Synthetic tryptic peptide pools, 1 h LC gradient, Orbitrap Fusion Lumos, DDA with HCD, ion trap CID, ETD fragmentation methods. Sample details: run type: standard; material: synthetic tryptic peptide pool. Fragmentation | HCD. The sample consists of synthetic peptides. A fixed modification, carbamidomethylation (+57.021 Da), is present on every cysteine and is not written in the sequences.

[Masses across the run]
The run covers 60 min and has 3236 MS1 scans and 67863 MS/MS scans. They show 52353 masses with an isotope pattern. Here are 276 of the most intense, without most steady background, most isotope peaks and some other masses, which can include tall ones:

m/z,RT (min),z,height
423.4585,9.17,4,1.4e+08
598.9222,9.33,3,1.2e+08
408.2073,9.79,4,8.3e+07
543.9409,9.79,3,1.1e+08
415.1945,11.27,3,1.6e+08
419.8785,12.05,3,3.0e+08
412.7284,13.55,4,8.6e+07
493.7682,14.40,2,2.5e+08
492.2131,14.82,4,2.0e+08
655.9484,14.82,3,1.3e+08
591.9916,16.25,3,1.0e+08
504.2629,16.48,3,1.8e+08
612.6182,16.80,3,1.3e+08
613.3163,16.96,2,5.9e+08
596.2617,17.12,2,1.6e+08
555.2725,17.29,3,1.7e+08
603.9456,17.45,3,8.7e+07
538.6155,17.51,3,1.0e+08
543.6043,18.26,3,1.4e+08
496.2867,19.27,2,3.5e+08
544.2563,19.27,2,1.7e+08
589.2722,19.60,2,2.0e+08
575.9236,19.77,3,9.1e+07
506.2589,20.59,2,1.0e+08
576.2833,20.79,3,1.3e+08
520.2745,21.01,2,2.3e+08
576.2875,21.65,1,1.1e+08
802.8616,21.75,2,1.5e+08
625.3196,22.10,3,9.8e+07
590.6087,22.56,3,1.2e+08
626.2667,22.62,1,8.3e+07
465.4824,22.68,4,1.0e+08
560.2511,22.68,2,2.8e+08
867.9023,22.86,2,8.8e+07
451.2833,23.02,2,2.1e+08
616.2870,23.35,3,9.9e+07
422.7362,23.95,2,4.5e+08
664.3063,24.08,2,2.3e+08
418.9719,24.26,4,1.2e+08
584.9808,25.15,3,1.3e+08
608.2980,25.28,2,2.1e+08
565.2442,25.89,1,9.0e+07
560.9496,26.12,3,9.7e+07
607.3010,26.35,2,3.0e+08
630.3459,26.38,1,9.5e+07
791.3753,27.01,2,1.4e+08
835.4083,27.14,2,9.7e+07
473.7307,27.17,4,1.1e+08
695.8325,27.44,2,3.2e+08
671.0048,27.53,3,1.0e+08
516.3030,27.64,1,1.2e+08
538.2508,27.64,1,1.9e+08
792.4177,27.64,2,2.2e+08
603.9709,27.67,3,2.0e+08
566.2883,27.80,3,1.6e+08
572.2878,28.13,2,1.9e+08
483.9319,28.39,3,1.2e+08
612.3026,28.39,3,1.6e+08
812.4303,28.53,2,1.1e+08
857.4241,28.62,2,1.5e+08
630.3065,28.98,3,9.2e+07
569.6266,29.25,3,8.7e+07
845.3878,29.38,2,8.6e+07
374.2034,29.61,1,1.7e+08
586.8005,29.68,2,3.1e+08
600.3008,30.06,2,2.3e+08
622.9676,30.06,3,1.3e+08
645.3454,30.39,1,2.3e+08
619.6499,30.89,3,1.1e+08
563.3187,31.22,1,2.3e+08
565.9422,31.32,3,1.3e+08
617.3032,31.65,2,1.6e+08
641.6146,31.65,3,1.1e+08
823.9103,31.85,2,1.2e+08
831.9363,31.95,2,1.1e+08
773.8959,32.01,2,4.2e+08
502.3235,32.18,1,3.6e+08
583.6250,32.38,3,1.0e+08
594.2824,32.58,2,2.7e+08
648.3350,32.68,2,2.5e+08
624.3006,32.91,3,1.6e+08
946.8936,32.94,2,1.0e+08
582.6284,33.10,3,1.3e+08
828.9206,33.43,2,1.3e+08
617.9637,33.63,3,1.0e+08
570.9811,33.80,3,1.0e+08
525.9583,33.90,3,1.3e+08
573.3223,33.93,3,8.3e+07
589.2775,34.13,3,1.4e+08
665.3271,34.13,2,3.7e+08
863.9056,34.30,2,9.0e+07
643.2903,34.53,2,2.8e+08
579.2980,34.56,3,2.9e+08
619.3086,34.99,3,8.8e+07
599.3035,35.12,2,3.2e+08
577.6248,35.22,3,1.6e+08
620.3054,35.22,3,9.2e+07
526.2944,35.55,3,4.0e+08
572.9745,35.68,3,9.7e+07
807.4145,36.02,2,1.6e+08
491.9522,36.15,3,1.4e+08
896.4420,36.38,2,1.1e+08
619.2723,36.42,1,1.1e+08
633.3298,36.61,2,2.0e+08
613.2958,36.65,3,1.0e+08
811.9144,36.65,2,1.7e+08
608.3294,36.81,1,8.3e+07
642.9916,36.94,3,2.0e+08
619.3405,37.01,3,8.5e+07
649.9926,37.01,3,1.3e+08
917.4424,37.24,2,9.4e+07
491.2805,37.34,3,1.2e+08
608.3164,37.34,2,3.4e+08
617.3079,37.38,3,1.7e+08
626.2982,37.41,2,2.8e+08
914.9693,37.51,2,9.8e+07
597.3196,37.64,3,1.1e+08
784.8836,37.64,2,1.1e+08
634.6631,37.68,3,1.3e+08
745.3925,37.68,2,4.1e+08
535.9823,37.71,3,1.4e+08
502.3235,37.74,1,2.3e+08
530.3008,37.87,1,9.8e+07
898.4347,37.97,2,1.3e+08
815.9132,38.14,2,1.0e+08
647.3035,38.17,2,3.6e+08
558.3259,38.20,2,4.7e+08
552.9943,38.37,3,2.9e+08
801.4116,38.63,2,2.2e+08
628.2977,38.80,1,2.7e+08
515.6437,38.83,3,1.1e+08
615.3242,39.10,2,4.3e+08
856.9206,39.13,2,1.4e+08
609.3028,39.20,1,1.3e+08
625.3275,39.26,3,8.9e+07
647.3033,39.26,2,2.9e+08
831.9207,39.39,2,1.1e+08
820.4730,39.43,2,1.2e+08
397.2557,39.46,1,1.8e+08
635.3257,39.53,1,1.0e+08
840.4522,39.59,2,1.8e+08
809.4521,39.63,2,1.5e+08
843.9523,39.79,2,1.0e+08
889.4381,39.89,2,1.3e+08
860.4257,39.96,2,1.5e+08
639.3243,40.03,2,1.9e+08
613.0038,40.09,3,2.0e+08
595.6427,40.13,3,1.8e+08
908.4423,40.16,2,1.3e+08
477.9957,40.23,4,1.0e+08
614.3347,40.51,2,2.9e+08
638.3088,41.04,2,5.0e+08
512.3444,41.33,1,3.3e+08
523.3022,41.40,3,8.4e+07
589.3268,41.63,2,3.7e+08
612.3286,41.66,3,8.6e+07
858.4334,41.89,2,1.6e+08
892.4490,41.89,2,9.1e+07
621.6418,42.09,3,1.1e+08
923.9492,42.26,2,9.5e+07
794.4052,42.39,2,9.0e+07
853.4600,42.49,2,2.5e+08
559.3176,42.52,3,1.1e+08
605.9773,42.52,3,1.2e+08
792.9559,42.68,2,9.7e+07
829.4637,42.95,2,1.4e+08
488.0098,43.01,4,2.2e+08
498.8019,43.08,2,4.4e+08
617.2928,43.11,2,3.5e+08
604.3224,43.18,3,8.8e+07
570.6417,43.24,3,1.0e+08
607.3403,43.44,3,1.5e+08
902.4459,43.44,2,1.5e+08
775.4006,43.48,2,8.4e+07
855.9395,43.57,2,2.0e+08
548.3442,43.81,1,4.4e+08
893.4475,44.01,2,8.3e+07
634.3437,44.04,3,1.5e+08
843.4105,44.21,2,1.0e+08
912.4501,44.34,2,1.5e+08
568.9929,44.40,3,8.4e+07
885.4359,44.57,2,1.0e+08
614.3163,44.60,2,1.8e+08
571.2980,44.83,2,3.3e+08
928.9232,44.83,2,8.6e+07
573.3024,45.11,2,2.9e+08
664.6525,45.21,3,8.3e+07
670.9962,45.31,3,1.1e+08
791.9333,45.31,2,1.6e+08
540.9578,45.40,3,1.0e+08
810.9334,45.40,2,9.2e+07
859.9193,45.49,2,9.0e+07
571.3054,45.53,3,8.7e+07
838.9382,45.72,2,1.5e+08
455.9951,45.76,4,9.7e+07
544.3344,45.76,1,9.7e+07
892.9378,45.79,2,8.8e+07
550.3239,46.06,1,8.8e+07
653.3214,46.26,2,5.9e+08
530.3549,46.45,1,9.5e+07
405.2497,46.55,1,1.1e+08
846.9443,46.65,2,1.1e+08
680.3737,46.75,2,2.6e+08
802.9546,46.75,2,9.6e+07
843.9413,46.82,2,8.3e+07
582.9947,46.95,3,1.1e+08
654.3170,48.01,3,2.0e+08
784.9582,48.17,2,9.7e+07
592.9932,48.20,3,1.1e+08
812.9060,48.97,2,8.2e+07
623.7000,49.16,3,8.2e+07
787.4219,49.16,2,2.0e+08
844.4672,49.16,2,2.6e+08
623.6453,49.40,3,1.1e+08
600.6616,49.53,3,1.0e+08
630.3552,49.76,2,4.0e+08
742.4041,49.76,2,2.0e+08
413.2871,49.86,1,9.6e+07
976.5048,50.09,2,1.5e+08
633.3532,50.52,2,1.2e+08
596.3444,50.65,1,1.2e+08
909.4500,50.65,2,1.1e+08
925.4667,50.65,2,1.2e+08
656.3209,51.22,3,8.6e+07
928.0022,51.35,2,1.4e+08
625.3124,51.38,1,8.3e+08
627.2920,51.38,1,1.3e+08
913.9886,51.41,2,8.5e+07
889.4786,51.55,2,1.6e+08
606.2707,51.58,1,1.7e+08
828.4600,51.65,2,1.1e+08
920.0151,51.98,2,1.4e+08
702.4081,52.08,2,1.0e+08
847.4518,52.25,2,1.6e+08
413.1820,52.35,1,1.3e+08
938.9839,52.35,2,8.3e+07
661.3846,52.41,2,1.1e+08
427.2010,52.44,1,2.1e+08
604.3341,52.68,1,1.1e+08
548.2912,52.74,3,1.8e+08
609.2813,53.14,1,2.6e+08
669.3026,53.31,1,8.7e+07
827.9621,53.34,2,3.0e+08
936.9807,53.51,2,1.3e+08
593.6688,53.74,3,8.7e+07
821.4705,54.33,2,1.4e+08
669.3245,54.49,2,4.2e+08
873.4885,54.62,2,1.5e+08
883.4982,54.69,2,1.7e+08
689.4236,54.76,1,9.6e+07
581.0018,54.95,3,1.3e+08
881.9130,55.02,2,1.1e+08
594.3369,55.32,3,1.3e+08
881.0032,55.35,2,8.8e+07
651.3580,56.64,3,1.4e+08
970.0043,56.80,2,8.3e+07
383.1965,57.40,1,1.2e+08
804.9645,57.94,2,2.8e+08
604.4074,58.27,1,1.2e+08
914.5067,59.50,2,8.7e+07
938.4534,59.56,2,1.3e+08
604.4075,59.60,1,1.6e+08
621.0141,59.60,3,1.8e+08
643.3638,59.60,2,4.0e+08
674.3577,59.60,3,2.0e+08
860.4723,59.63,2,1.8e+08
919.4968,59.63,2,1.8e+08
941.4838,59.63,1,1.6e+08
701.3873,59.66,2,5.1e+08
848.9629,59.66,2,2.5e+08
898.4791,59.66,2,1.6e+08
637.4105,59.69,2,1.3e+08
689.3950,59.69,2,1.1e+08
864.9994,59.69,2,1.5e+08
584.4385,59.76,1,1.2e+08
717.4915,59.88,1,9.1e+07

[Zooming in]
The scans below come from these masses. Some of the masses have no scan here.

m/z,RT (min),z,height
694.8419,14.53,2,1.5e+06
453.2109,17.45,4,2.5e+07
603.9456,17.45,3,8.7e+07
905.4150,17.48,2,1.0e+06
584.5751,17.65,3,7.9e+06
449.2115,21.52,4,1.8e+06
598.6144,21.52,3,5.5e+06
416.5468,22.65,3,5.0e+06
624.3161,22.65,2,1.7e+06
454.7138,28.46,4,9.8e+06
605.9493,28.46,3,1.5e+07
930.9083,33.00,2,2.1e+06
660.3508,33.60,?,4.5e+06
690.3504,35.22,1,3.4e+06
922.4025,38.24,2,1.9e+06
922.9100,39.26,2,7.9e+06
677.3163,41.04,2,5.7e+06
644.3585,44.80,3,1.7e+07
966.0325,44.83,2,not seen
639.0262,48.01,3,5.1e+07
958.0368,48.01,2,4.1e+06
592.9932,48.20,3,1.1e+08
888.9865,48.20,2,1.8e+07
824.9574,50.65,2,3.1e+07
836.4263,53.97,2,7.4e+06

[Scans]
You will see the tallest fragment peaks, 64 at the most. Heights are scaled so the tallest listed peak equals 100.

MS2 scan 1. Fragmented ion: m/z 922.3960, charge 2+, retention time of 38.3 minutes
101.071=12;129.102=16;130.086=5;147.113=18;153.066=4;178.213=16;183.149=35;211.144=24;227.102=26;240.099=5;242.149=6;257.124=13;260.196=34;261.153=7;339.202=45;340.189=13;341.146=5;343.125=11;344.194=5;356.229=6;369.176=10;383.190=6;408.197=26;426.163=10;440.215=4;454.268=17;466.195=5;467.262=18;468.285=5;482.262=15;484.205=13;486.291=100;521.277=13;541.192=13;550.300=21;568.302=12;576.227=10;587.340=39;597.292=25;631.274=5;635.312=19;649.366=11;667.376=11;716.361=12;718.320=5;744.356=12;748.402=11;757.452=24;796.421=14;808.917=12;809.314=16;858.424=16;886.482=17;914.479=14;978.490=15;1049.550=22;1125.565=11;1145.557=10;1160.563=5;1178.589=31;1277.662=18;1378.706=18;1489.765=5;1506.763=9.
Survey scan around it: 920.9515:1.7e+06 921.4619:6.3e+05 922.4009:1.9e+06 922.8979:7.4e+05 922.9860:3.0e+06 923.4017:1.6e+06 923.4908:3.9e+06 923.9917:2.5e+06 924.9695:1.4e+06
Peak annotations:
147.11	y1 +K
261.15	y2 +N
408.20	y3 +M[Oxidation]
521.28	y4 +I
635.31	y5 +N
748.40	y6 +L
978.49	y8 +TE
1125.57	y9 +F
343.13	b4
129.10	y1-H2O
130.09	y1-NH3
344.19	y3-CH4SO
426.16	b5-H2O
541.19	b6-H2O
101.07	Q immonium
Call: [Gln->pyro-Glu]-QSGSTDCFTELNIM[Oxidation]NK
Confidence: 99%

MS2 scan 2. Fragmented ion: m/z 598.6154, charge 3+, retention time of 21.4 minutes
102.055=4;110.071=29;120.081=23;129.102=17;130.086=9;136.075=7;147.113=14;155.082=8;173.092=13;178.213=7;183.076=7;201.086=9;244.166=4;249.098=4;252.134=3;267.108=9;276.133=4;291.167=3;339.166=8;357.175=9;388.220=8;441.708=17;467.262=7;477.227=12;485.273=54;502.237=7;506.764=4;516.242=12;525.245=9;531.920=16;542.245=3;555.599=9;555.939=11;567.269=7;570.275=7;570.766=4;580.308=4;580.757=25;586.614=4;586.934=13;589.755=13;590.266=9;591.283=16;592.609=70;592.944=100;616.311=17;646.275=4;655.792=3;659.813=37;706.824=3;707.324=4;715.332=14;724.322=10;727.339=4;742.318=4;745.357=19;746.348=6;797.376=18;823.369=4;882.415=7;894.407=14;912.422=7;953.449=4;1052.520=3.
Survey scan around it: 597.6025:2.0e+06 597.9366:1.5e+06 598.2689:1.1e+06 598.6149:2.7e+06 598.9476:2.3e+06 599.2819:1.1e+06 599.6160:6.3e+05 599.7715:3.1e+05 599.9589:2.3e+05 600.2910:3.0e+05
Peak annotations:
147.11	y1 +K
291.17	y3 +GS
388.22	y4 +P
485.27	y5 +P
616.31	y6 +M
745.36	y7 +E
882.42	y8 +H
441.71	y8++
953.45	y9 +A
477.23	y9++
1052.52	y10 +V
591.28	y11++ +E
659.81	y12++ +H
797.38	y14++ +FQ
531.92	y14+++
555.60	y15+++ +A
201.09	b2 +EA
742.32	b6
912.42	b8 +VA
525.25	b9++ +H
589.76	b10++ +E
129.10	y1-H2O
130.09	y1-NH3
467.26	y5-H2O
727.34	y7-H2O
715.33	y13-NH3++
183.08	b2-H2O
823.37	b7-H2O
894.41	b8-H2O
516.24	b9-H2O++
580.76	b10-H2O++
646.28	b11-H2O++
102.06	a1
173.09	a2
592.61	precursor-H2O+++
592.94	precursor-NH3+++
155.08	PG internal
249.10	HE-H2O internal
252.13	PPG internal
267.11	HE internal
276.13	FQ internal
339.17	PPGS internal
110.07	H immonium
120.08	F immonium
555.94	y15+++ isotope
590.27	b10++ isotope
746.35	y7 isotope
Call: EAFQHEVAHEMPPGSK
Confidence: 99%

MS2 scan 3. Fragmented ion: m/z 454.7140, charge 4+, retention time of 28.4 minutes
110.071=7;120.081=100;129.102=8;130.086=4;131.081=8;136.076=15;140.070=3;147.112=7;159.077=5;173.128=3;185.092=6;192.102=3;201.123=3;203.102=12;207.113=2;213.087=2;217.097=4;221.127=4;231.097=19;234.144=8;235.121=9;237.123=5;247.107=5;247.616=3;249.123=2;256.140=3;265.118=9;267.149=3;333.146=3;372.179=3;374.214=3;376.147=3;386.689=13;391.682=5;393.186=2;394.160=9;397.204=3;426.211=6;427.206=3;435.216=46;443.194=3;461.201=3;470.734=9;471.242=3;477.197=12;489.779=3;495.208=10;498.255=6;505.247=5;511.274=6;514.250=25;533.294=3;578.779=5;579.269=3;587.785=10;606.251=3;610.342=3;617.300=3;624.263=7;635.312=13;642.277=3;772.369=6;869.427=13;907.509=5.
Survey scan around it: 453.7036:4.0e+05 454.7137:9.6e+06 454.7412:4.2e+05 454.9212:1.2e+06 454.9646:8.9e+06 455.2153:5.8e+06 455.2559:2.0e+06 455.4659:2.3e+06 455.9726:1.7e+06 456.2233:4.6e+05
Peak annotations:
147.11	y1 +K
234.14	y2 +S
397.20	y3 +Y
498.26	y4 +T
635.31	y5 +H
772.37	y6 +H
386.69	y6++
869.43	y7 +P
435.22	y7++
470.73	y8++ +A
514.25	y9++ +S
587.79	y10++ +F
231.10	b2 +TE
394.16	b3 +Y
495.21	b4 +T
642.28	b5 +F
129.10	y1-H2O
130.09	y1-NH3
617.30	y5-H2O
426.21	y7-H2O++
505.25	y9-H2O++
578.78	y10-H2O++
579.27	y10-NH3++
213.09	b2-H2O
376.15	b3-H2O
477.20	b4-H2O
624.26	b5-H2O
203.10	a2
131.08	SA-CO internal
159.08	SA internal
221.13	TF-CO internal
235.12	PH internal
237.12	YT-CO internal
247.11	YT-H2O internal
249.12	TF internal
265.12	YT internal
372.18	PHH internal
393.19	SAPH internal
110.07	H immonium
120.08	F immonium
136.08	Y immonium
471.24	y8++ isotope
Call: TEYTFFSAPHHTYSK
Confidence: 99%

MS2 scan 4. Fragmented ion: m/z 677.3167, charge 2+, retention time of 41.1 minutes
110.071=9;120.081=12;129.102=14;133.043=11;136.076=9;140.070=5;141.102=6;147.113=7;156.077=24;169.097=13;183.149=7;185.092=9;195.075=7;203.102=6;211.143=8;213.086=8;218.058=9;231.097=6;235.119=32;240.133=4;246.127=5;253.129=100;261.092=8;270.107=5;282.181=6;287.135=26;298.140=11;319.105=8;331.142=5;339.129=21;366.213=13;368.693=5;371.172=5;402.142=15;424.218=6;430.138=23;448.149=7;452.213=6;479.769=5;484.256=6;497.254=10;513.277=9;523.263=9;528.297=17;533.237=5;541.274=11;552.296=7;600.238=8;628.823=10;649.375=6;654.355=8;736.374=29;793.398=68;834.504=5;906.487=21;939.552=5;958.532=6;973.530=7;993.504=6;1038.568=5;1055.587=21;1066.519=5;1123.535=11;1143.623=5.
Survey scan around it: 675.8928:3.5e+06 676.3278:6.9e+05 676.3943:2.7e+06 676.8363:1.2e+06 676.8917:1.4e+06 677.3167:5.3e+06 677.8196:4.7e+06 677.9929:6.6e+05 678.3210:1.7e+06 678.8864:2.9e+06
Peak annotations:
156.08	y1 +H
253.13	y2 +P
366.21	y3 +L
552.30	y4 +W
736.37	y6 +PS
368.69	y6++
793.40	y7 +G
906.49	y8 +L
1066.52	y9 +C
1123.54	y10 +G
231.10	b2 +ET
448.15	b4 +GC
235.12	y2-H2O
213.09	b2-H2O
270.11	b3-H2O
430.14	b4-H2O
600.24	b6-H2O
203.10	a2
183.15	LP-CO internal
185.09	PS internal
211.14	LP internal
218.06	GC internal
319.11	TGC internal
331.14	GCL internal
371.17	PSW internal
484.26	PSWL internal
110.07	H immonium
133.04	C(cam) immonium
Call: ETGCLGPSWLPH
Confidence: 99%

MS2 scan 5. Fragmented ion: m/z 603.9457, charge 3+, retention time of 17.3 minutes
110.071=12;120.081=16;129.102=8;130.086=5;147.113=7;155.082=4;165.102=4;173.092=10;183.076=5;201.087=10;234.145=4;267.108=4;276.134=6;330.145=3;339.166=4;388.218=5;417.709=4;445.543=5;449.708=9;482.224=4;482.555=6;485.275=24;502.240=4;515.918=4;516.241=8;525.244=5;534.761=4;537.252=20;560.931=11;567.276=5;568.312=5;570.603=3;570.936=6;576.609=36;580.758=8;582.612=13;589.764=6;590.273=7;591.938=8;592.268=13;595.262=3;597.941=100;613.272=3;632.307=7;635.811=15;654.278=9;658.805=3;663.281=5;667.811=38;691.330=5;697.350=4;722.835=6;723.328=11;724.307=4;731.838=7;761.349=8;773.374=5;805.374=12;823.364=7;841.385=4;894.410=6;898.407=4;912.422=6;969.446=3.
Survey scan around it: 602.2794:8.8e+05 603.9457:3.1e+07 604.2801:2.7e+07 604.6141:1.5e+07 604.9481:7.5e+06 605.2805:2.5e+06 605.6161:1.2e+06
Against scan 2, this peptide measures about 15.99 Da heavier. Recurring here: that scan's b2, b8, b9++, b10++, y1, y4 and y5. Moved by the same mass, divided by the ion's charge: scan 2's y6 to 632.31, y7 to 761.35, y8 to 898.41, y8++ to 449.71, y9 to 969.45.
Peak annotations:
147.11	y1 +K
234.15	y2 +S
388.22	y4 +PG
485.28	y5 +P
632.31	y6 +M[Oxidation]
761.35	y7 +E
898.41	y8 +H
449.71	y8++
969.45	y9 +A
534.76	y10++ +V
667.81	y12++ +HE
731.84	y13++ +Q
805.37	y14++ +F
537.25	y14+++
560.93	y15+++ +A
201.09	b2 +EA
613.27	b5 +FQH
841.39	b7 +EV
912.42	b8 +A
525.24	b9++ +H
589.76	b10++ +E
663.28	b11++ +M[Oxidation]
129.10	y1-H2O
130.09	y1-NH3
568.31	y6-CH4SO
697.35	y7-CH4SO
417.71	y8-CH4SO++
590.27	y11-H2O++
635.81	y12-CH4SO++
658.81	y12-H2O++
722.84	y13-H2O++
723.33	y13-NH3++
773.37	y14-CH4SO++
183.08	b2-H2O
330.15	b3-H2O
595.26	b5-H2O
724.31	b6-H2O
894.41	b8-H2O
516.24	b9-H2O++
580.76	b10-H2O++
654.28	b11-H2O++
173.09	a2
582.61	precursor-CH4SO+++
597.94	precursor-H2O+++
155.08	PG internal
267.11	HE internal
276.13	FQ internal
339.17	PPGS internal
110.07	H immonium
120.08	F immonium
Call: EAFQHEVAHEM[Oxidation]PPGSK
Confidence: 99%

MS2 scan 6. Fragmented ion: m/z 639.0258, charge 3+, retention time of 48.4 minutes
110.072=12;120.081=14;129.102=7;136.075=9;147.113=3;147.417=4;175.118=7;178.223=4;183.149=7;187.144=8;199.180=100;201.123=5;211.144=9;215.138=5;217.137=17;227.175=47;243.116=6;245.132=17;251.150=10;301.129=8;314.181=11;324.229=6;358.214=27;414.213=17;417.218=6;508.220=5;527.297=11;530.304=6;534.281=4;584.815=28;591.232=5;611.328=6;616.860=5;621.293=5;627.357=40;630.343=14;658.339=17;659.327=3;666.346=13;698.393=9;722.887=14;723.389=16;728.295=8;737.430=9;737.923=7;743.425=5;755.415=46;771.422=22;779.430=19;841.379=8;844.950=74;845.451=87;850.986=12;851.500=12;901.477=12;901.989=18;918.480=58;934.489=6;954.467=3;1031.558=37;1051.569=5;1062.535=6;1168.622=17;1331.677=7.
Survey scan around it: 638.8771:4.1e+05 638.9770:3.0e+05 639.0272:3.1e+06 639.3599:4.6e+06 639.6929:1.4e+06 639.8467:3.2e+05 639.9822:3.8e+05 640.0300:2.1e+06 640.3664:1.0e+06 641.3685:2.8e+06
Peak annotations:
175.12	y1 +R
417.22	y3 +QN
530.30	y4 +I
627.36	y5 +P
314.18	y5++
698.39	y6 +A
755.42	y7 +G
918.48	y8 +Y
1031.56	y9 +L
1168.62	y10 +H
584.82	y10++
1331.68	y11 +Y
666.35	y11++
722.89	y12++ +L
779.43	y13++ +I
844.95	y14++ +M
227.18	b2 +II
358.21	b3 +M
199.18	a2
183.15	PI-CO internal
211.14	PI internal
217.14	IM-CO internal
245.13	IM internal
251.15	HL internal
301.13	YH internal
414.21	LYH internal
527.30	ILYH internal
110.07	H immonium
136.08	Y immonium
723.39	y12++ isotope
845.45	y14++ isotope
Call: IIMILYHLYGAPIQNR
Confidence: 99%

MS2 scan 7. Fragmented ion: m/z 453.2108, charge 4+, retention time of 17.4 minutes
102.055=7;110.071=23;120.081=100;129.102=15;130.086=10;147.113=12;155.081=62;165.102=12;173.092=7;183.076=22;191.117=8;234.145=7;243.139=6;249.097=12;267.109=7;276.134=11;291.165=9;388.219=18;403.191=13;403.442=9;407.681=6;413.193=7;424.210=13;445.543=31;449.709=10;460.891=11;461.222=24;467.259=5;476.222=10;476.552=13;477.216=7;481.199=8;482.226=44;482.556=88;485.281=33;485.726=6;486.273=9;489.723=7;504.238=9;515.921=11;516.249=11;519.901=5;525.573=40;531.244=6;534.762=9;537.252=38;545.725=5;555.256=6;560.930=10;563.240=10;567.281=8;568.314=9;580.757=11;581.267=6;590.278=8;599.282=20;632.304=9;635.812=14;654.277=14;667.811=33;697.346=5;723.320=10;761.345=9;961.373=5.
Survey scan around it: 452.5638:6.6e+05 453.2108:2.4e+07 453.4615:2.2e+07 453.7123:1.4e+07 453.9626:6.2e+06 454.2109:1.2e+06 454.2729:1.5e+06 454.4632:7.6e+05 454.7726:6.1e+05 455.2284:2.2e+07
The same neutral mass as scan 5, in a different charge state and at about the same time. Recurring here: scan 5's y4, y6, y7, y8++, y10++, y12++, y14+++ and y15+++.
Peak annotations:
147.11	y1 +K
234.15	y2 +S
291.17	y3 +G
388.22	y4 +P
243.14	y5++ +P
632.30	y6 +M[Oxidation]
761.35	y7 +E
449.71	y8++ +H
534.76	y10++ +VA
599.28	y11++ +E
667.81	y12++ +H
445.54	y12+++
537.25	y14+++ +FQ
403.19	y14++++
560.93	y15+++ +A
129.10	y1-H2O
130.09	y1-NH3
467.26	y5-H2O
568.31	y6-CH4SO
697.35	y7-CH4SO
567.28	y11-CH4SO++
590.28	y11-H2O++
635.81	y12-CH4SO++
723.32	y13-NH3++
183.08	b2-H2O
580.76	b10-H2O++
654.28	b11-H2O++
102.06	a1
173.09	a2
155.08	PG internal
249.10	HE-H2O internal
267.11	HE internal
276.13	FQ internal
413.19	FQH internal
110.07	H immonium
120.08	F immonium
403.44	y14++++ isotope
581.27	b10-H2O++ isotope
Call: EAFQHEVAHEM[Oxidation]PPGSK
Confidence: 99%

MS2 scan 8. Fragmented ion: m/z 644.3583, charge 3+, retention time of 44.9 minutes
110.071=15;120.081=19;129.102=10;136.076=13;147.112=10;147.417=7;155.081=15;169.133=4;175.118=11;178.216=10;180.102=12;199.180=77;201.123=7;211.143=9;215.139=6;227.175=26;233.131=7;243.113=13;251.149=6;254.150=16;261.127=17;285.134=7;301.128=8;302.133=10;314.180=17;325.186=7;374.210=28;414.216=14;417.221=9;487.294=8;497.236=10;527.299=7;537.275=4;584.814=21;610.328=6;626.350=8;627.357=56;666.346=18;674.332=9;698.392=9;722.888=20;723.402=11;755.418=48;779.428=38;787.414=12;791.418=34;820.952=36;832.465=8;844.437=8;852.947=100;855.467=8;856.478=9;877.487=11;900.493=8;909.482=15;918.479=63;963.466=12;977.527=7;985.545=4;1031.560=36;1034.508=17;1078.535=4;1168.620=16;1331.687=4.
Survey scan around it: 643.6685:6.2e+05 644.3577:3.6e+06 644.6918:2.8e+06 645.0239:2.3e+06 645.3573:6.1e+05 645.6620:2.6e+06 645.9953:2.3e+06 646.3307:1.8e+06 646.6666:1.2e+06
Relative to scan 6, the neutral mass is about 16.00 Da heavier. The peaks in common include that scan's y8, y9, y10, y10++, y11, y11++, y12++ and y13++. Moved by the same mass, divided by the ion's charge: scan 6's b3 to 374.21, y14++ to 852.95.
Peak annotations:
175.12	y1 +R
417.22	y3 +QN
627.36	y5 +PI
314.18	y5++
698.39	y6 +A
755.42	y7 +G
918.48	y8 +Y
1031.56	y9 +L
1168.62	y10 +H
584.81	y10++
1331.69	y11 +Y
666.35	y11++
722.89	y12++ +L
779.43	y13++ +I
852.95	y14++ +M[Oxidation]
909.48	y15++ +I
227.18	b2 +II
374.21	b3 +M[Oxidation]
487.29	b4 +I
900.49	b7 +LYH
610.33	y5-NH3
820.95	y14-CH4SO++
844.44	y14-NH3++
877.49	y15-CH4SO++
199.18	a2
211.14	PI internal
233.13	IM[Oxidation]-CO internal
243.11	QN internal
251.15	HL internal
261.13	IM[Oxidation] internal
301.13	YH internal
414.22	LYH internal
527.30	ILYH internal
537.28	M[Oxidation]ILY internal
110.07	H immonium
136.08	Y immonium
723.40	y12++ isotope
Call: IIM[Oxidation]ILYHLYGAPIQNR
Confidence: 99%

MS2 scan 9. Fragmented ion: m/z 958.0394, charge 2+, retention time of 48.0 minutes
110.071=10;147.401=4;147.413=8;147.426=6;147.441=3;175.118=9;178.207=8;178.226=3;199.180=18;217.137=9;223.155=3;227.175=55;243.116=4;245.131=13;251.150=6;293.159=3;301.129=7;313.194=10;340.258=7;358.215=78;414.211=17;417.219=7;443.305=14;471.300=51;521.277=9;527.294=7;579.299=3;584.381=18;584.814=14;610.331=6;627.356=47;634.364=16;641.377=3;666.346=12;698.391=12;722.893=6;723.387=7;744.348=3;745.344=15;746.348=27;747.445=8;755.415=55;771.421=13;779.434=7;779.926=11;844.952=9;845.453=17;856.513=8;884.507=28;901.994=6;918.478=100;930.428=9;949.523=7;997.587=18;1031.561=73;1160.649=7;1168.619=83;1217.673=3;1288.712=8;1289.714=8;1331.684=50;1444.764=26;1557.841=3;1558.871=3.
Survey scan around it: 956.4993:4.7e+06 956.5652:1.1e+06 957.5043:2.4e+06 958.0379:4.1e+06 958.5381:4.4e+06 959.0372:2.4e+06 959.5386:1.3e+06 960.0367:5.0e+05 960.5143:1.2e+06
Same neutral mass as scan 6, in a different charge state and at about the same time. Shared peaks include scan 6's y9, y10, y10++, y11, y11++, y12++, y13++ and y14++.
Peak annotations:
175.12	y1 +R
417.22	y3 +QN
627.36	y5 +PI
698.39	y6 +A
755.42	y7 +G
918.48	y8 +Y
1031.56	y9 +L
1168.62	y10 +H
584.81	y10++
1331.68	y11 +Y
666.35	y11++
1444.76	y12 +L
722.89	y12++
1557.84	y13 +I
779.43	y13++
844.95	y14++ +M
227.18	b2 +II
358.22	b3 +M
471.30	b4 +I
584.38	b5 +L
747.45	b6 +Y
884.51	b7 +H
997.59	b8 +L
1160.65	b9 +Y
1217.67	b10 +G
1288.71	b11 +A
610.33	y5-NH3
199.18	a2
443.31	a4
856.51	a7
949.52	precursor-NH3++
217.14	IM-CO internal
223.16	HL-CO internal
245.13	IM internal
251.15	HL internal
301.13	YH internal
414.21	LYH internal
521.28	MILY internal
527.29	ILYH internal
110.07	H immonium
723.39	y12++ isotope
779.93	y13++ isotope
845.45	y14++ isotope
1289.71	b11 isotope
Call: IIMILYHLYGAPIQNR
Confidence: 99%

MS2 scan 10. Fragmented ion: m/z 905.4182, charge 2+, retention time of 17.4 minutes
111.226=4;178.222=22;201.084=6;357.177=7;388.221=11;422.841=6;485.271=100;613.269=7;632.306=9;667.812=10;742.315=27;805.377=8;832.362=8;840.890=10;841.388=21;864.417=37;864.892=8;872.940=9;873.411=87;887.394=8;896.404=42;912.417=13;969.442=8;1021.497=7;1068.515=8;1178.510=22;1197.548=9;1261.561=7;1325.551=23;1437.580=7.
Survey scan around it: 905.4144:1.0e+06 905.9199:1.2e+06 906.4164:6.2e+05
Same neutral mass as scan 5, at another charge and at about the same time. Recurring here: scan 5's b7, b8, y4, y5, y6, y9, y12++ and y14++.
Peak annotations:
388.22	y4
485.27	y5 +P
632.31	y6 +M[Oxidation]
969.44	y9 +AHE
1068.52	y10 +V
1197.55	y11 +E
667.81	y12++ +H
805.38	y14++ +FQ
840.89	y15++ +A
201.08	b2 +EA
613.27	b5 +FQH
742.32	b6 +E
841.39	b7 +V
912.42	b8 +A
1178.51	b10 +HE
1325.55	b11 +M[Oxidation]
832.36	b15++
1261.56	b11-CH4SO
873.41	precursor-CH4SO++
896.40	precursor-H2O++
Call: EAFQHEVAHEM[Oxidation]PPGSK
Confidence: 99%

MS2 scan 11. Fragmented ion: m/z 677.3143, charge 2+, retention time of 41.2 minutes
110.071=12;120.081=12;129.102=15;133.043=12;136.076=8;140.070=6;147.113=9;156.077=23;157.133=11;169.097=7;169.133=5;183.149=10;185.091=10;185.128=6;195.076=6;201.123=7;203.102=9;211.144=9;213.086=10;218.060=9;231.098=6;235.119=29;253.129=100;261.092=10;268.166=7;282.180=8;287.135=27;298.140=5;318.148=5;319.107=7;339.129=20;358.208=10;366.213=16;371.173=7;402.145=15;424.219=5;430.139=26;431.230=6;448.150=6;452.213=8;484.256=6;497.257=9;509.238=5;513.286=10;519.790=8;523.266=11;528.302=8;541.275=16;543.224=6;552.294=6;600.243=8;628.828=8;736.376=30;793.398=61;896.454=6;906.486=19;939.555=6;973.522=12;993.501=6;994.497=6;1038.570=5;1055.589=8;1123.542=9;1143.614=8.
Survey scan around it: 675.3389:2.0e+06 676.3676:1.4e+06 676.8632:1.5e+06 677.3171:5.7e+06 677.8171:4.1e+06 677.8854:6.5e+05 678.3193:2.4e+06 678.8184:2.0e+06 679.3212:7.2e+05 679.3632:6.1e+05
Same precursor as scan 4 and at about the same time. The peaks in common include scan 4's y1, y2, y3, y4, y6, y7, y8 and y10.
Peak annotations:
156.08	y1 +H
253.13	y2 +P
366.21	y3 +L
552.29	y4 +W
736.38	y6 +PS
793.40	y7 +G
906.49	y8 +L
1123.54	y10 +GC
231.10	b2 +ET
448.15	b4 +GC
235.12	y2-H2O
213.09	b2-H2O
430.14	b4-H2O
543.22	b5-H2O
600.24	b6-H2O
203.10	a2
183.15	LP-CO internal
185.09	PS internal
211.14	LP internal
218.06	GC internal
268.17	LGP internal
319.11	TGC internal
371.17	PSW internal
484.26	PSWL internal
110.07	H immonium
133.04	C(cam) immonium
Call: ETGCLGPSWLPH
Confidence: 99%

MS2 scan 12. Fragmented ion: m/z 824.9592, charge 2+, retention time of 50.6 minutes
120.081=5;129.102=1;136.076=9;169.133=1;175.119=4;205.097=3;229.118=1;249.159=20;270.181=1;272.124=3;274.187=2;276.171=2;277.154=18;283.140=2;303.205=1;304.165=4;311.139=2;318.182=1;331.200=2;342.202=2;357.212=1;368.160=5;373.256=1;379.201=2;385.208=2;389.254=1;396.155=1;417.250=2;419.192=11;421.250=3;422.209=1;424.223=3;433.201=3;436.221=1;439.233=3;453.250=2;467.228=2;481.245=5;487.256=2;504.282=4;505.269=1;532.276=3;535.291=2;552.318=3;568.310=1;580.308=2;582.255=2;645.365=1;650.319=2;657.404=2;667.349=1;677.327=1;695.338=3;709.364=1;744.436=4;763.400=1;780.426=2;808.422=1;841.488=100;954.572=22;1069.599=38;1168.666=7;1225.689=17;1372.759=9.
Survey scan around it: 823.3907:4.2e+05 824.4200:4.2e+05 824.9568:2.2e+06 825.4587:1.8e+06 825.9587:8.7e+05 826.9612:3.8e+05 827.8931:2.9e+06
Peak annotations:
175.12	y1 +R
274.19	y2 +V
373.26	y3 +V
657.40	y6 +GNL
744.44	y7 +S
841.49	y8 +P
421.25	y8++
954.57	y9 +L
1069.60	y10 +D
1168.67	y11 +V
1225.69	y12 +G
1372.76	y13 +F
277.15	b2 +LY
424.22	b3 +F
481.25	b4 +G
580.31	b5 +V
695.34	b6 +D
808.42	b7 +L
677.33	b6-H2O
249.16	a2
453.25	a4
552.32	a5
667.35	a6
780.43	a7
205.10	FG internal
229.12	DL internal
272.12	GVD internal
283.14	YF-CO internal
304.17	FGV internal
311.14	YF internal
368.16	YFG internal
385.21	GVDL internal
419.19	FGVD internal
467.23	YFGV internal
568.31	PSGNLV internal
120.08	F immonium
136.08	Y immonium
Call: LYFGVDLPSGNLVVR
Confidence: 99%

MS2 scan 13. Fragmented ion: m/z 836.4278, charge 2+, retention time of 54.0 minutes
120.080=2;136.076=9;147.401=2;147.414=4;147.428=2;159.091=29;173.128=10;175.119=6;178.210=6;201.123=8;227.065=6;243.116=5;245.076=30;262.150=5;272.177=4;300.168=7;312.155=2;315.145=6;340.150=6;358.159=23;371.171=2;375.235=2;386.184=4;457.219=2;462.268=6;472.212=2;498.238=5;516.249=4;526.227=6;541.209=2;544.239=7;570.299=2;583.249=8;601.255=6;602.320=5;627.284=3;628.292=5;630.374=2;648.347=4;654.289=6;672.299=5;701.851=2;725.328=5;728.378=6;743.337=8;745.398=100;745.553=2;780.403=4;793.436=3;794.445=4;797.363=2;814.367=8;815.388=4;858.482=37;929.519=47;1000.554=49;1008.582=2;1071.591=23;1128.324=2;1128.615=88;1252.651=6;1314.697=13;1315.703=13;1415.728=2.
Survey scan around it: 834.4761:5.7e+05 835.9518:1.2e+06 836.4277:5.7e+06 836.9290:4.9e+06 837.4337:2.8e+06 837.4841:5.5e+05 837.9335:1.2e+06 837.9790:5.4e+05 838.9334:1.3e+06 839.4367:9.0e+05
Peak annotations:
462.27	y4
648.35	y5 +W
745.40	y6 +P
858.48	y7 +L
929.52	y8 +A
1000.55	y9 +A
1071.59	y10 +A
1128.62	y11 +G
1314.70	y12 +W
245.08	b2 +ED
358.16	b3 +L
544.24	b4 +W
601.26	b5 +G
672.30	b6 +A
743.34	b7 +A
814.37	b8 +A
201.12	y2-H2O
728.38	y6-NH3
227.07	b2-H2O
340.15	b3-H2O
526.23	b4-H2O
583.25	b5-H2O
654.29	b6-H2O
725.33	b7-H2O
516.25	a4
272.18	LW-CO internal
300.17	LW internal
315.15	WGA internal
386.18	WGAA internal
472.21	DLWG internal
159.09	W immonium
1315.70	y12 isotope
Call: EDLWGAAALPWRSLS
Confidence: 99%

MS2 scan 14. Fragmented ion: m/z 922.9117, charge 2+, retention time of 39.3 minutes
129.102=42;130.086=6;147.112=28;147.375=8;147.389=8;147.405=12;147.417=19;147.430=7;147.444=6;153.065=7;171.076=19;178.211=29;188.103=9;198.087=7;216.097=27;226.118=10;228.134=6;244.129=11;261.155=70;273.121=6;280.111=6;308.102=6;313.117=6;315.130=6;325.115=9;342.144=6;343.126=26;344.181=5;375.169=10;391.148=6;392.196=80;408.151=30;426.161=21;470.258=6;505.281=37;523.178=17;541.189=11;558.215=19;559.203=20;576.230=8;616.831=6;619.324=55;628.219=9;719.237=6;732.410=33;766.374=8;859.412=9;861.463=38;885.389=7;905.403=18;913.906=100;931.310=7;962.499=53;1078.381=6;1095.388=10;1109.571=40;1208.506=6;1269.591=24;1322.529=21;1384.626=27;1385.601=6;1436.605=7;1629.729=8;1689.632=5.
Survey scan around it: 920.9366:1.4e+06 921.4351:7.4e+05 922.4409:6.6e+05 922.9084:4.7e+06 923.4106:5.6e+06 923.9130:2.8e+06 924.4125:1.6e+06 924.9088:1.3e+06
Peak annotations:
147.11	y1 +K
261.16	y2 +N
392.20	y3 +M
505.28	y4 +I
619.32	y5 +N
732.41	y6 +L
861.46	y7 +E
962.50	y8 +T
1109.57	y9 +F
1269.59	y10 +C
1384.63	y11 +D
1629.73	y14 +GST
216.10	b2 +QS
273.12	b3 +G
576.23	b6 +STD
129.10	y1-H2O
130.09	y1-NH3
244.13	y2-NH3
375.17	y3-NH3
198.09	b2-H2O
342.14	b4-H2O
343.13	b4-NH3
558.22	b6-H2O
559.20	b6-NH3
719.24	b7-NH3
1095.39	b10-H2O
1208.51	b11-H2O
1322.53	b12-H2O
1436.61	b13-NH3
188.10	a2
913.91	precursor-H2O++
228.13	LN internal
280.11	CF-CO internal
308.10	CF internal
344.18	TEL internal
470.26	ELNI internal
Call: QSGSTDCFTELNIMNK
Confidence: 99%

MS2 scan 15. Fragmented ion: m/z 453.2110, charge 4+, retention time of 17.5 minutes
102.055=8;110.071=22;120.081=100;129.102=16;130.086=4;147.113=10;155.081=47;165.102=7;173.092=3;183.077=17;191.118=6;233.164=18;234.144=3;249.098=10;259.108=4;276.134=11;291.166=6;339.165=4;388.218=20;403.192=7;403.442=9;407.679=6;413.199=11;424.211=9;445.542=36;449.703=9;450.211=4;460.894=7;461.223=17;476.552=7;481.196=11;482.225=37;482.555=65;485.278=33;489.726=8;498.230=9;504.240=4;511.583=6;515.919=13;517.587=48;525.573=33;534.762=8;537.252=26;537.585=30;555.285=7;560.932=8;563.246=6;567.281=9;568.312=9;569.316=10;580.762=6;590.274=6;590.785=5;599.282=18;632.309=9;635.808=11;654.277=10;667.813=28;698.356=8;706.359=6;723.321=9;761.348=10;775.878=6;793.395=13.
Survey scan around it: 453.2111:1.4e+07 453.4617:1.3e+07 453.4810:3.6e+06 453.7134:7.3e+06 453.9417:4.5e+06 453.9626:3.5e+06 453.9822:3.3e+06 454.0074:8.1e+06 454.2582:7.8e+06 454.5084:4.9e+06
The same neutral mass as scan 5, in a different charge state and at about the same time. Recurring here: scan 5's y5, y6, y7, y8++, y10++, y12++, y14+++ and y15+++.
Peak annotations:
147.11	y1 +K
234.14	y2 +S
291.17	y3 +G
388.22	y4 +P
485.28	y5 +P
632.31	y6 +M[Oxidation]
761.35	y7 +E
449.70	y8++ +H
534.76	y10++ +VA
599.28	y11++ +E
667.81	y12++ +H
445.54	y12+++
537.25	y14+++ +FQ
403.19	y14++++
560.93	y15+++ +A
129.10	y1-H2O
130.09	y1-NH3
568.31	y6-CH4SO
567.28	y11-CH4SO++
590.27	y11-H2O++
635.81	y12-CH4SO++
723.32	y13-NH3++
183.08	b2-H2O
580.76	b10-H2O++
654.28	b11-H2O++
102.06	a1
173.09	a2
155.08	PG internal
276.13	FQ internal
339.17	PPGS internal
413.20	FQH internal
110.07	H immonium
120.08	F immonium
403.44	y14++++ isotope
450.21	y8++ isotope
537.59	y14+++ isotope
590.79	y11-H2O++ isotope
Call: EAFQHEVAHEM[Oxidation]PPGSK
Confidence: 99%

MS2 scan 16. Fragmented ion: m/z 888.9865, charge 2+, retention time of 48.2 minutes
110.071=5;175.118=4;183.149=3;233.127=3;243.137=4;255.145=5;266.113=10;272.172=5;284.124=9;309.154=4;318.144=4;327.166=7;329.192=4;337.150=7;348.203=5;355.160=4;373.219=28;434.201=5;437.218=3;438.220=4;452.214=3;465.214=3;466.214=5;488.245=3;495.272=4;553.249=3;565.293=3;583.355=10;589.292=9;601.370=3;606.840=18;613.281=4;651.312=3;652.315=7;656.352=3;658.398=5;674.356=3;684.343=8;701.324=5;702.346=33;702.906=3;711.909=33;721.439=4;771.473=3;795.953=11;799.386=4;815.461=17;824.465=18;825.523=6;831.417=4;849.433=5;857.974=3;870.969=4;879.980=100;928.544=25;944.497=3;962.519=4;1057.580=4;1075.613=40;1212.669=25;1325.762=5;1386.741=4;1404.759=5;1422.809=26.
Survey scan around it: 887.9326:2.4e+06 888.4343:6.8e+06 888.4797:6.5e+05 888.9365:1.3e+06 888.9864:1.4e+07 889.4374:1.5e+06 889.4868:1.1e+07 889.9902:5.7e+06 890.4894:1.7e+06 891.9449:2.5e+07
Peak annotations:
175.12	y1 +R
272.17	y2 +P
373.22	y3 +T
488.25	y4 +D
589.29	y5 +T
815.46	y7 +LL
928.54	y8 +L
1212.67	y10 +HF
606.84	y10++
1325.76	y11 +L
1422.81	y12 +P
711.91	y12++
795.95	y14++ +PA
824.47	y15++ +G
284.12	b3 +EGP
355.16	b4 +A
452.21	b5 +P
565.29	b6 +L
849.43	b8 +HF
962.52	b9 +L
1404.76	b13
255.15	y2-NH3
266.11	b3-H2O
337.15	b4-H2O
434.20	b5-H2O
684.34	b7-H2O
831.42	b8-H2O
944.50	b9-H2O
1057.58	b10-H2O
1386.74	b13-H2O
327.17	a4
879.98	precursor-H2O++
348.20	PLH internal
495.27	PLHF internal
721.44	PLHFLL internal
110.07	H immonium
Call: EGPAPLHFLLLTDTPR
Confidence: 99%

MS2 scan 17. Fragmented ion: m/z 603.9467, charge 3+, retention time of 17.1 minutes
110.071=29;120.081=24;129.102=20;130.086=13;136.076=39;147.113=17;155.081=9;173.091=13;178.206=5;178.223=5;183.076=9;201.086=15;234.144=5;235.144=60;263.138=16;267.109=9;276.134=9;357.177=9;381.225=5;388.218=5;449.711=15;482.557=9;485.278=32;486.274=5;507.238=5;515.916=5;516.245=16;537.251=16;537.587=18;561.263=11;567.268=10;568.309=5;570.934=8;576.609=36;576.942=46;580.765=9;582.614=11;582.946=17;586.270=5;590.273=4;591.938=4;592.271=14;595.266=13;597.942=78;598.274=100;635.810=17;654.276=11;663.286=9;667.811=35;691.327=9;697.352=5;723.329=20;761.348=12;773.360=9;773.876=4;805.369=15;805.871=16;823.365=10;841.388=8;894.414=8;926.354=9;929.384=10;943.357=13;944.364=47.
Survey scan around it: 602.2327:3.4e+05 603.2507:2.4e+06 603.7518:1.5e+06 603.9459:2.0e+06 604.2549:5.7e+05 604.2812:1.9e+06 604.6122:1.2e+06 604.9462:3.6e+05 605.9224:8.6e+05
The same precursor as scan 5 and at about the same time. Recurring here: scan 5's y2, y4, y5, y7, y8++, y12++, y14++ and y14+++.
Peak annotations:
147.11	y1 +K
234.14	y2 +S
388.22	y4 +PG
485.28	y5 +P
761.35	y7 +EM[Oxidation]
449.71	y8++ +H
667.81	y12++
805.37	y14++ +FQ
537.25	y14+++
201.09	b2 +EA
841.39	b7
663.29	b11++
129.10	y1-H2O
130.09	y1-NH3
568.31	y6-CH4SO
697.35	y7-CH4SO
590.27	y11-H2O++
635.81	y12-CH4SO++
723.33	y13-NH3++
183.08	b2-H2O
595.27	b5-H2O
823.37	b7-H2O
894.41	b8-H2O
516.25	b9-H2O++
580.77	b10-H2O++
654.28	b11-H2O++
173.09	a2
582.61	precursor-CH4SO+++
597.94	precursor-H2O+++
598.27	precursor-NH3+++
155.08	PG internal
267.11	HE internal
276.13	FQ internal
110.07	H immonium
120.08	F immonium
486.27	y5 isotope
537.59	y14+++ isotope
582.95	precursor-CH4SO+++ isotope
805.87	y14++ isotope
Call: EAFQHEVAHEM[Oxidation]PPGSK
Confidence: 99%

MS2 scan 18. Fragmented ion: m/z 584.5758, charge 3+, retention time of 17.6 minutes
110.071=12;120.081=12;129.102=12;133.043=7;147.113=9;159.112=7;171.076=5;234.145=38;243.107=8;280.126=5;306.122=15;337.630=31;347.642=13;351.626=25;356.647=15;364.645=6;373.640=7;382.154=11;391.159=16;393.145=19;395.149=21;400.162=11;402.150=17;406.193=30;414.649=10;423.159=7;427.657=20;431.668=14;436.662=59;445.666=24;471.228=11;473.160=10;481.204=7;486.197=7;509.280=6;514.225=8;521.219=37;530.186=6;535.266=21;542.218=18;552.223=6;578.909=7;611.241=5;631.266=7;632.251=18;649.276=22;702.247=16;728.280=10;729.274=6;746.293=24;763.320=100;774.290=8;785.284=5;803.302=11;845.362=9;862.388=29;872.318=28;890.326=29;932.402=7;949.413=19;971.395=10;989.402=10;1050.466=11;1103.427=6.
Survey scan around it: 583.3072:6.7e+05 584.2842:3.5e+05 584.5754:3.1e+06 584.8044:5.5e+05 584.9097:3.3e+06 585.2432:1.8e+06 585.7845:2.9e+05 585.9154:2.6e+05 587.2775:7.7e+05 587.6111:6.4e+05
Peak annotations:
147.11	y1 +K
234.15	y2 +S
406.19	y4 +GD
521.22	y5 +D
649.28	y6 +Q
763.32	y7 +N
862.39	y8 +V
949.41	y9 +S
1050.47	y10 +T
395.15	b3 +PCH
542.22	b4 +F
702.25	b5 +C
351.63	b5++
803.30	b6 +T
402.15	b6++
890.33	b7 +S
445.67	b7++
989.40	b8 +V
1103.43	b9 +N
552.22	b9++
129.10	y1-H2O
631.27	y6-H2O
632.25	y6-NH3
746.29	y7-NH3
845.36	y8-NH3
932.40	y9-NH3
785.28	b6-H2O
393.15	b6-H2O++
872.32	b7-H2O
436.66	b7-H2O++
971.40	b8-H2O
486.20	b8-H2O++
514.23	a4
243.11	NQ internal
110.07	H immonium
120.08	F immonium
133.04	C(cam) immonium
Call: PCHFCTSVNQDGDSK
Confidence: 99%

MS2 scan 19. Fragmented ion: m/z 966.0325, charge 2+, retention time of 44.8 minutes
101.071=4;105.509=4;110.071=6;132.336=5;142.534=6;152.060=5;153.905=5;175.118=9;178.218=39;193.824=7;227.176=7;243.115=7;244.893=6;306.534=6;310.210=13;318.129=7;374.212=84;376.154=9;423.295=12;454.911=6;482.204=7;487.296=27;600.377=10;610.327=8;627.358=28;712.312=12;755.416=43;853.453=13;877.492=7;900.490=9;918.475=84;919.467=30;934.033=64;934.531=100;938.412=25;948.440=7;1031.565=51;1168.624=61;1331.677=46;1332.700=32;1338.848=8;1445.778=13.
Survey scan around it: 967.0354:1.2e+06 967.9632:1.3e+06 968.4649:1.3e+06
The same neutral mass as scan 8, in a different charge state and at about the same time. The peaks in common include that scan's b4, y1, y5, y7, y8, y9, y10 and y11.
Peak annotations:
175.12	y1 +R
627.36	y5
755.42	y7 +GA
918.48	y8 +Y
1031.57	y9 +L
1168.62	y10 +H
1331.68	y11 +Y
227.18	b2 +II
374.21	b3 +M[Oxidation]
487.30	b4 +I
600.38	b5 +L
610.33	y5-NH3
310.21	b3-CH4SO
423.30	b4-CH4SO
934.03	precursor-CH4SO++
101.07	Q immonium
110.07	H immonium
919.47	y8 isotope
934.53	precursor-CH4SO++ isotope
1332.70	y11 isotope
Call: IIM[Oxidation]ILYHLYGAPIQNR
Confidence: 99%

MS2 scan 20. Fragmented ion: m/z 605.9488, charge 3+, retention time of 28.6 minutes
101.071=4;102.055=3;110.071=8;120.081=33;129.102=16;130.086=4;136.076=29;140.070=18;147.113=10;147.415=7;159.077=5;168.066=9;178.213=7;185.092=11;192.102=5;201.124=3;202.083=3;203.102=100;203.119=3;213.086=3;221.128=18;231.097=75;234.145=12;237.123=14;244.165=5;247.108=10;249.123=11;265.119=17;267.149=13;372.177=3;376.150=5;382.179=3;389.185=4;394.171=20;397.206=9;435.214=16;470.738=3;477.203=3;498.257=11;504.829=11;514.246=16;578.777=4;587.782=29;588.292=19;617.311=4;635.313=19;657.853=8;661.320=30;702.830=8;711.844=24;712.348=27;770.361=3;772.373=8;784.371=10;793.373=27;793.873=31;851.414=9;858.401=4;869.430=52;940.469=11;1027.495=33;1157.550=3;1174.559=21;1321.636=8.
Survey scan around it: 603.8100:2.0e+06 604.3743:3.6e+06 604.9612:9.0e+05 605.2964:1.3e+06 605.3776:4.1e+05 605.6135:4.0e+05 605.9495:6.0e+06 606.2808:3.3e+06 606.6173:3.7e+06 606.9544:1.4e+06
The same neutral mass as scan 3, at another charge and at about the same time. Shared peaks include that scan's y4, y5, y6, y7, y7++, y8++, y9++ and y10++.
Peak annotations:
147.11	y1 +K
234.15	y2 +S
397.21	y3 +Y
498.26	y4 +T
635.31	y5 +H
772.37	y6 +H
869.43	y7 +P
435.21	y7++
940.47	y8 +A
470.74	y8++
1027.50	y9 +S
514.25	y9++
1174.56	y10 +F
587.78	y10++
1321.64	y11 +F
661.32	y11++
711.84	y12++ +T
793.37	y13++ +Y
231.10	b2 +TE
129.10	y1-H2O
130.09	y1-NH3
617.31	y5-H2O
851.41	y7-H2O
1157.55	y10-NH3
578.78	y10-H2O++
702.83	y12-H2O++
784.37	y13-H2O++
213.09	b2-H2O
376.15	b3-H2O
477.20	b4-H2O
203.10	a2
159.08	SA internal
221.13	TF-CO internal
237.12	YT-CO internal
247.11	YT-H2O internal
249.12	TF internal
265.12	YT internal
372.18	PHH internal
382.18	FFS internal
102.06	E immonium
110.07	H immonium
120.08	F immonium
136.08	Y immonium
588.29	y10++ isotope
712.35	y12++ isotope
793.87	y13++ isotope
Call: TEYTFFSAPHHTYSK
Confidence: 99%

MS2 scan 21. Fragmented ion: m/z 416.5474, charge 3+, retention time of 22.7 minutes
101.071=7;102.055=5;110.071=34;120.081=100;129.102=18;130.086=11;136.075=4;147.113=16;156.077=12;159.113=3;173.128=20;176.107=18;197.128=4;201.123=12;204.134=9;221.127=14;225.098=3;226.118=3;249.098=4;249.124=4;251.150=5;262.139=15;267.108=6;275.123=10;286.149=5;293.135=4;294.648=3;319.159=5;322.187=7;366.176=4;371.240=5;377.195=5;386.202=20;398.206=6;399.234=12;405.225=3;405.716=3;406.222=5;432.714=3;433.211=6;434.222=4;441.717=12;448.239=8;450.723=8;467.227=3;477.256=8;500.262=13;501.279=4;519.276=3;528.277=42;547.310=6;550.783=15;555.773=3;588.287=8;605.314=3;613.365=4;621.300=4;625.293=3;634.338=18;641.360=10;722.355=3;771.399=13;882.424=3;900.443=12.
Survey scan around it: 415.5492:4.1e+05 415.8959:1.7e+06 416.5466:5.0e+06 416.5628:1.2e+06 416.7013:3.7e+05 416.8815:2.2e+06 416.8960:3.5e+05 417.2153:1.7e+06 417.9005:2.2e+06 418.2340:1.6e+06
Peak annotations:
147.11	y1 +K
262.14	y2 +D
448.24	y4 +SV
547.31	y5 +V
634.34	y6 +S
771.40	y7 +H
386.20	y7++
900.44	y8 +E
450.72	y8++
500.26	y9++ +V
550.78	y10++ +T
249.12	b2 +FT
129.10	y1-H2O
130.09	y1-NH3
377.20	y7-H2O++
882.42	y8-H2O
441.72	y8-H2O++
221.13	a2
173.13	TV-CO internal
201.12	TV internal
225.10	HS internal
249.10	EH-H2O internal
267.11	EH internal
366.18	VEH internal
467.23	TVEH internal
102.06	E immonium
110.07	H immonium
120.08	F immonium
Call: FTVEHSVSVDK
Confidence: 99%

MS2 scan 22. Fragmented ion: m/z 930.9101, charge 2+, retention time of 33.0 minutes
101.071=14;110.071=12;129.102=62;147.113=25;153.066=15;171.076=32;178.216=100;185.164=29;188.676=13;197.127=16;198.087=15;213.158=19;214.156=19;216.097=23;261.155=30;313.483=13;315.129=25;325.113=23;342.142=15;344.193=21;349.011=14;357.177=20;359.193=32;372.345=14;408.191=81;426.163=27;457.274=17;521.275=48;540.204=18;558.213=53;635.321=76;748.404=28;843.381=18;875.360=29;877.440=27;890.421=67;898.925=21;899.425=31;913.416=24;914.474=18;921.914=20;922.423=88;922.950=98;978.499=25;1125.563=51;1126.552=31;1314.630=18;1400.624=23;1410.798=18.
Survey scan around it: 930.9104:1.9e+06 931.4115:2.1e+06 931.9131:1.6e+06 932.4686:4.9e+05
Compared with scan 14, this peptide measures about 16.00 Da heavier. Shared peaks include that scan's b2, y1 and y2. Shifted by that mass: scan 14's y3 to 408.19, y4 to 521.28, y5 to 635.32, y6 to 748.40, y7 to 877.44.
Peak annotations:
147.11	y1 +K
261.16	y2 +N
408.19	y3 +M[Oxidation]
521.28	y4 +I
635.32	y5 +N
748.40	y6 +L
877.44	y7 +E
978.50	y8 +T
1125.56	y9 +F
1400.62	y11 +DC
216.10	b2 +QS
129.10	y1-H2O
344.19	y3-CH4SO
457.27	y4-CH4SO
198.09	b2-H2O
342.14	b4-H2O
558.21	b6-H2O
101.07	a1
921.91	precursor-H2O++
357.18	ELN internal
1126.55	y9 isotope
Call: QSGSTDCFTELNIM[Oxidation]NK
Confidence: 99%

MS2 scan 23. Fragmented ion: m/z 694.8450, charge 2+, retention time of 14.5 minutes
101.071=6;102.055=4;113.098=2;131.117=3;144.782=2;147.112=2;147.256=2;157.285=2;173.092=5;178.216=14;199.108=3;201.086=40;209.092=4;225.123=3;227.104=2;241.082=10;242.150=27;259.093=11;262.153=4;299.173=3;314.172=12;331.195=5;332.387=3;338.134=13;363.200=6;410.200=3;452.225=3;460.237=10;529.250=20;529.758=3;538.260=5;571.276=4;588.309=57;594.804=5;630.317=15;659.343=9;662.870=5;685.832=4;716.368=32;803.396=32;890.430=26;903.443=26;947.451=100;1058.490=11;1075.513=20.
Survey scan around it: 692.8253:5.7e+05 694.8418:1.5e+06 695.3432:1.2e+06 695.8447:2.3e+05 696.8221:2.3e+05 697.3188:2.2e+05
Peak annotations:
262.15	y2 +SR
363.20	y3 +T
588.31	y5 +PQ
659.34	y6 +A
716.37	y7 +G
803.40	y8 +S
890.43	y9 +S
947.45	y10 +G
1075.51	y11 +Q
538.26	y11++
594.80	y12++ +L
201.09	b2 +AE
314.17	b3 +L
571.28	y5-NH3
1058.49	y11-NH3
529.25	y11-H2O++
173.09	a2
685.83	precursor-H2O++
242.15	LQ internal
299.17	LQG internal
101.07	Q immonium
102.06	E immonium
529.76	y11-H2O++ isotope
Call: AELQGSSGAPQTSR
Confidence: 99%

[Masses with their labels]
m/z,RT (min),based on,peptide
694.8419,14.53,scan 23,AELQGSSGAPQTSR
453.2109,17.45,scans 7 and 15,EAFQHEVAHEM[Oxidation]PPGSK
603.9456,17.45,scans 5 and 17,EAFQHEVAHEM[Oxidation]PPGSK
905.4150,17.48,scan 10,EAFQHEVAHEM[Oxidation]PPGSK
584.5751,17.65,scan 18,PCHFCTSVNQDGDSK
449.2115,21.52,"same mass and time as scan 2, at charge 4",EAFQHEVAHEMPPGSK
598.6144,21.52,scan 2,EAFQHEVAHEMPPGSK
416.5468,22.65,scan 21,FTVEHSVSVDK
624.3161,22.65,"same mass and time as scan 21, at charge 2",FTVEHSVSVDK
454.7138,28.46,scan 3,TEYTFFSAPHHTYSK
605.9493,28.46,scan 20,TEYTFFSAPHHTYSK
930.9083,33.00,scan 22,QSGSTDCFTELNIM[Oxidation]NK
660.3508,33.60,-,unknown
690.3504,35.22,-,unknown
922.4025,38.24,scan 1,[Gln->pyro-Glu]-QSGSTDCFTELNIM[Oxidation]NK
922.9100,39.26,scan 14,QSGSTDCFTELNIMNK
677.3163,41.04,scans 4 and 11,ETGCLGPSWLPH
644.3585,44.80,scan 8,IIM[Oxidation]ILYHLYGAPIQNR
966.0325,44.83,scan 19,IIM[Oxidation]ILYHLYGAPIQNR
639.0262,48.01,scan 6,IIMILYHLYGAPIQNR
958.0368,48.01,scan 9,IIMILYHLYGAPIQNR
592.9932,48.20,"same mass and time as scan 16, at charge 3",EGPAPLHFLLLTDTPR
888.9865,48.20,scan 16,EGPAPLHFLLLTDTPR
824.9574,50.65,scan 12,LYFGVDLPSGNLVVR
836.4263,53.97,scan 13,EDLWGAAALPWRSLS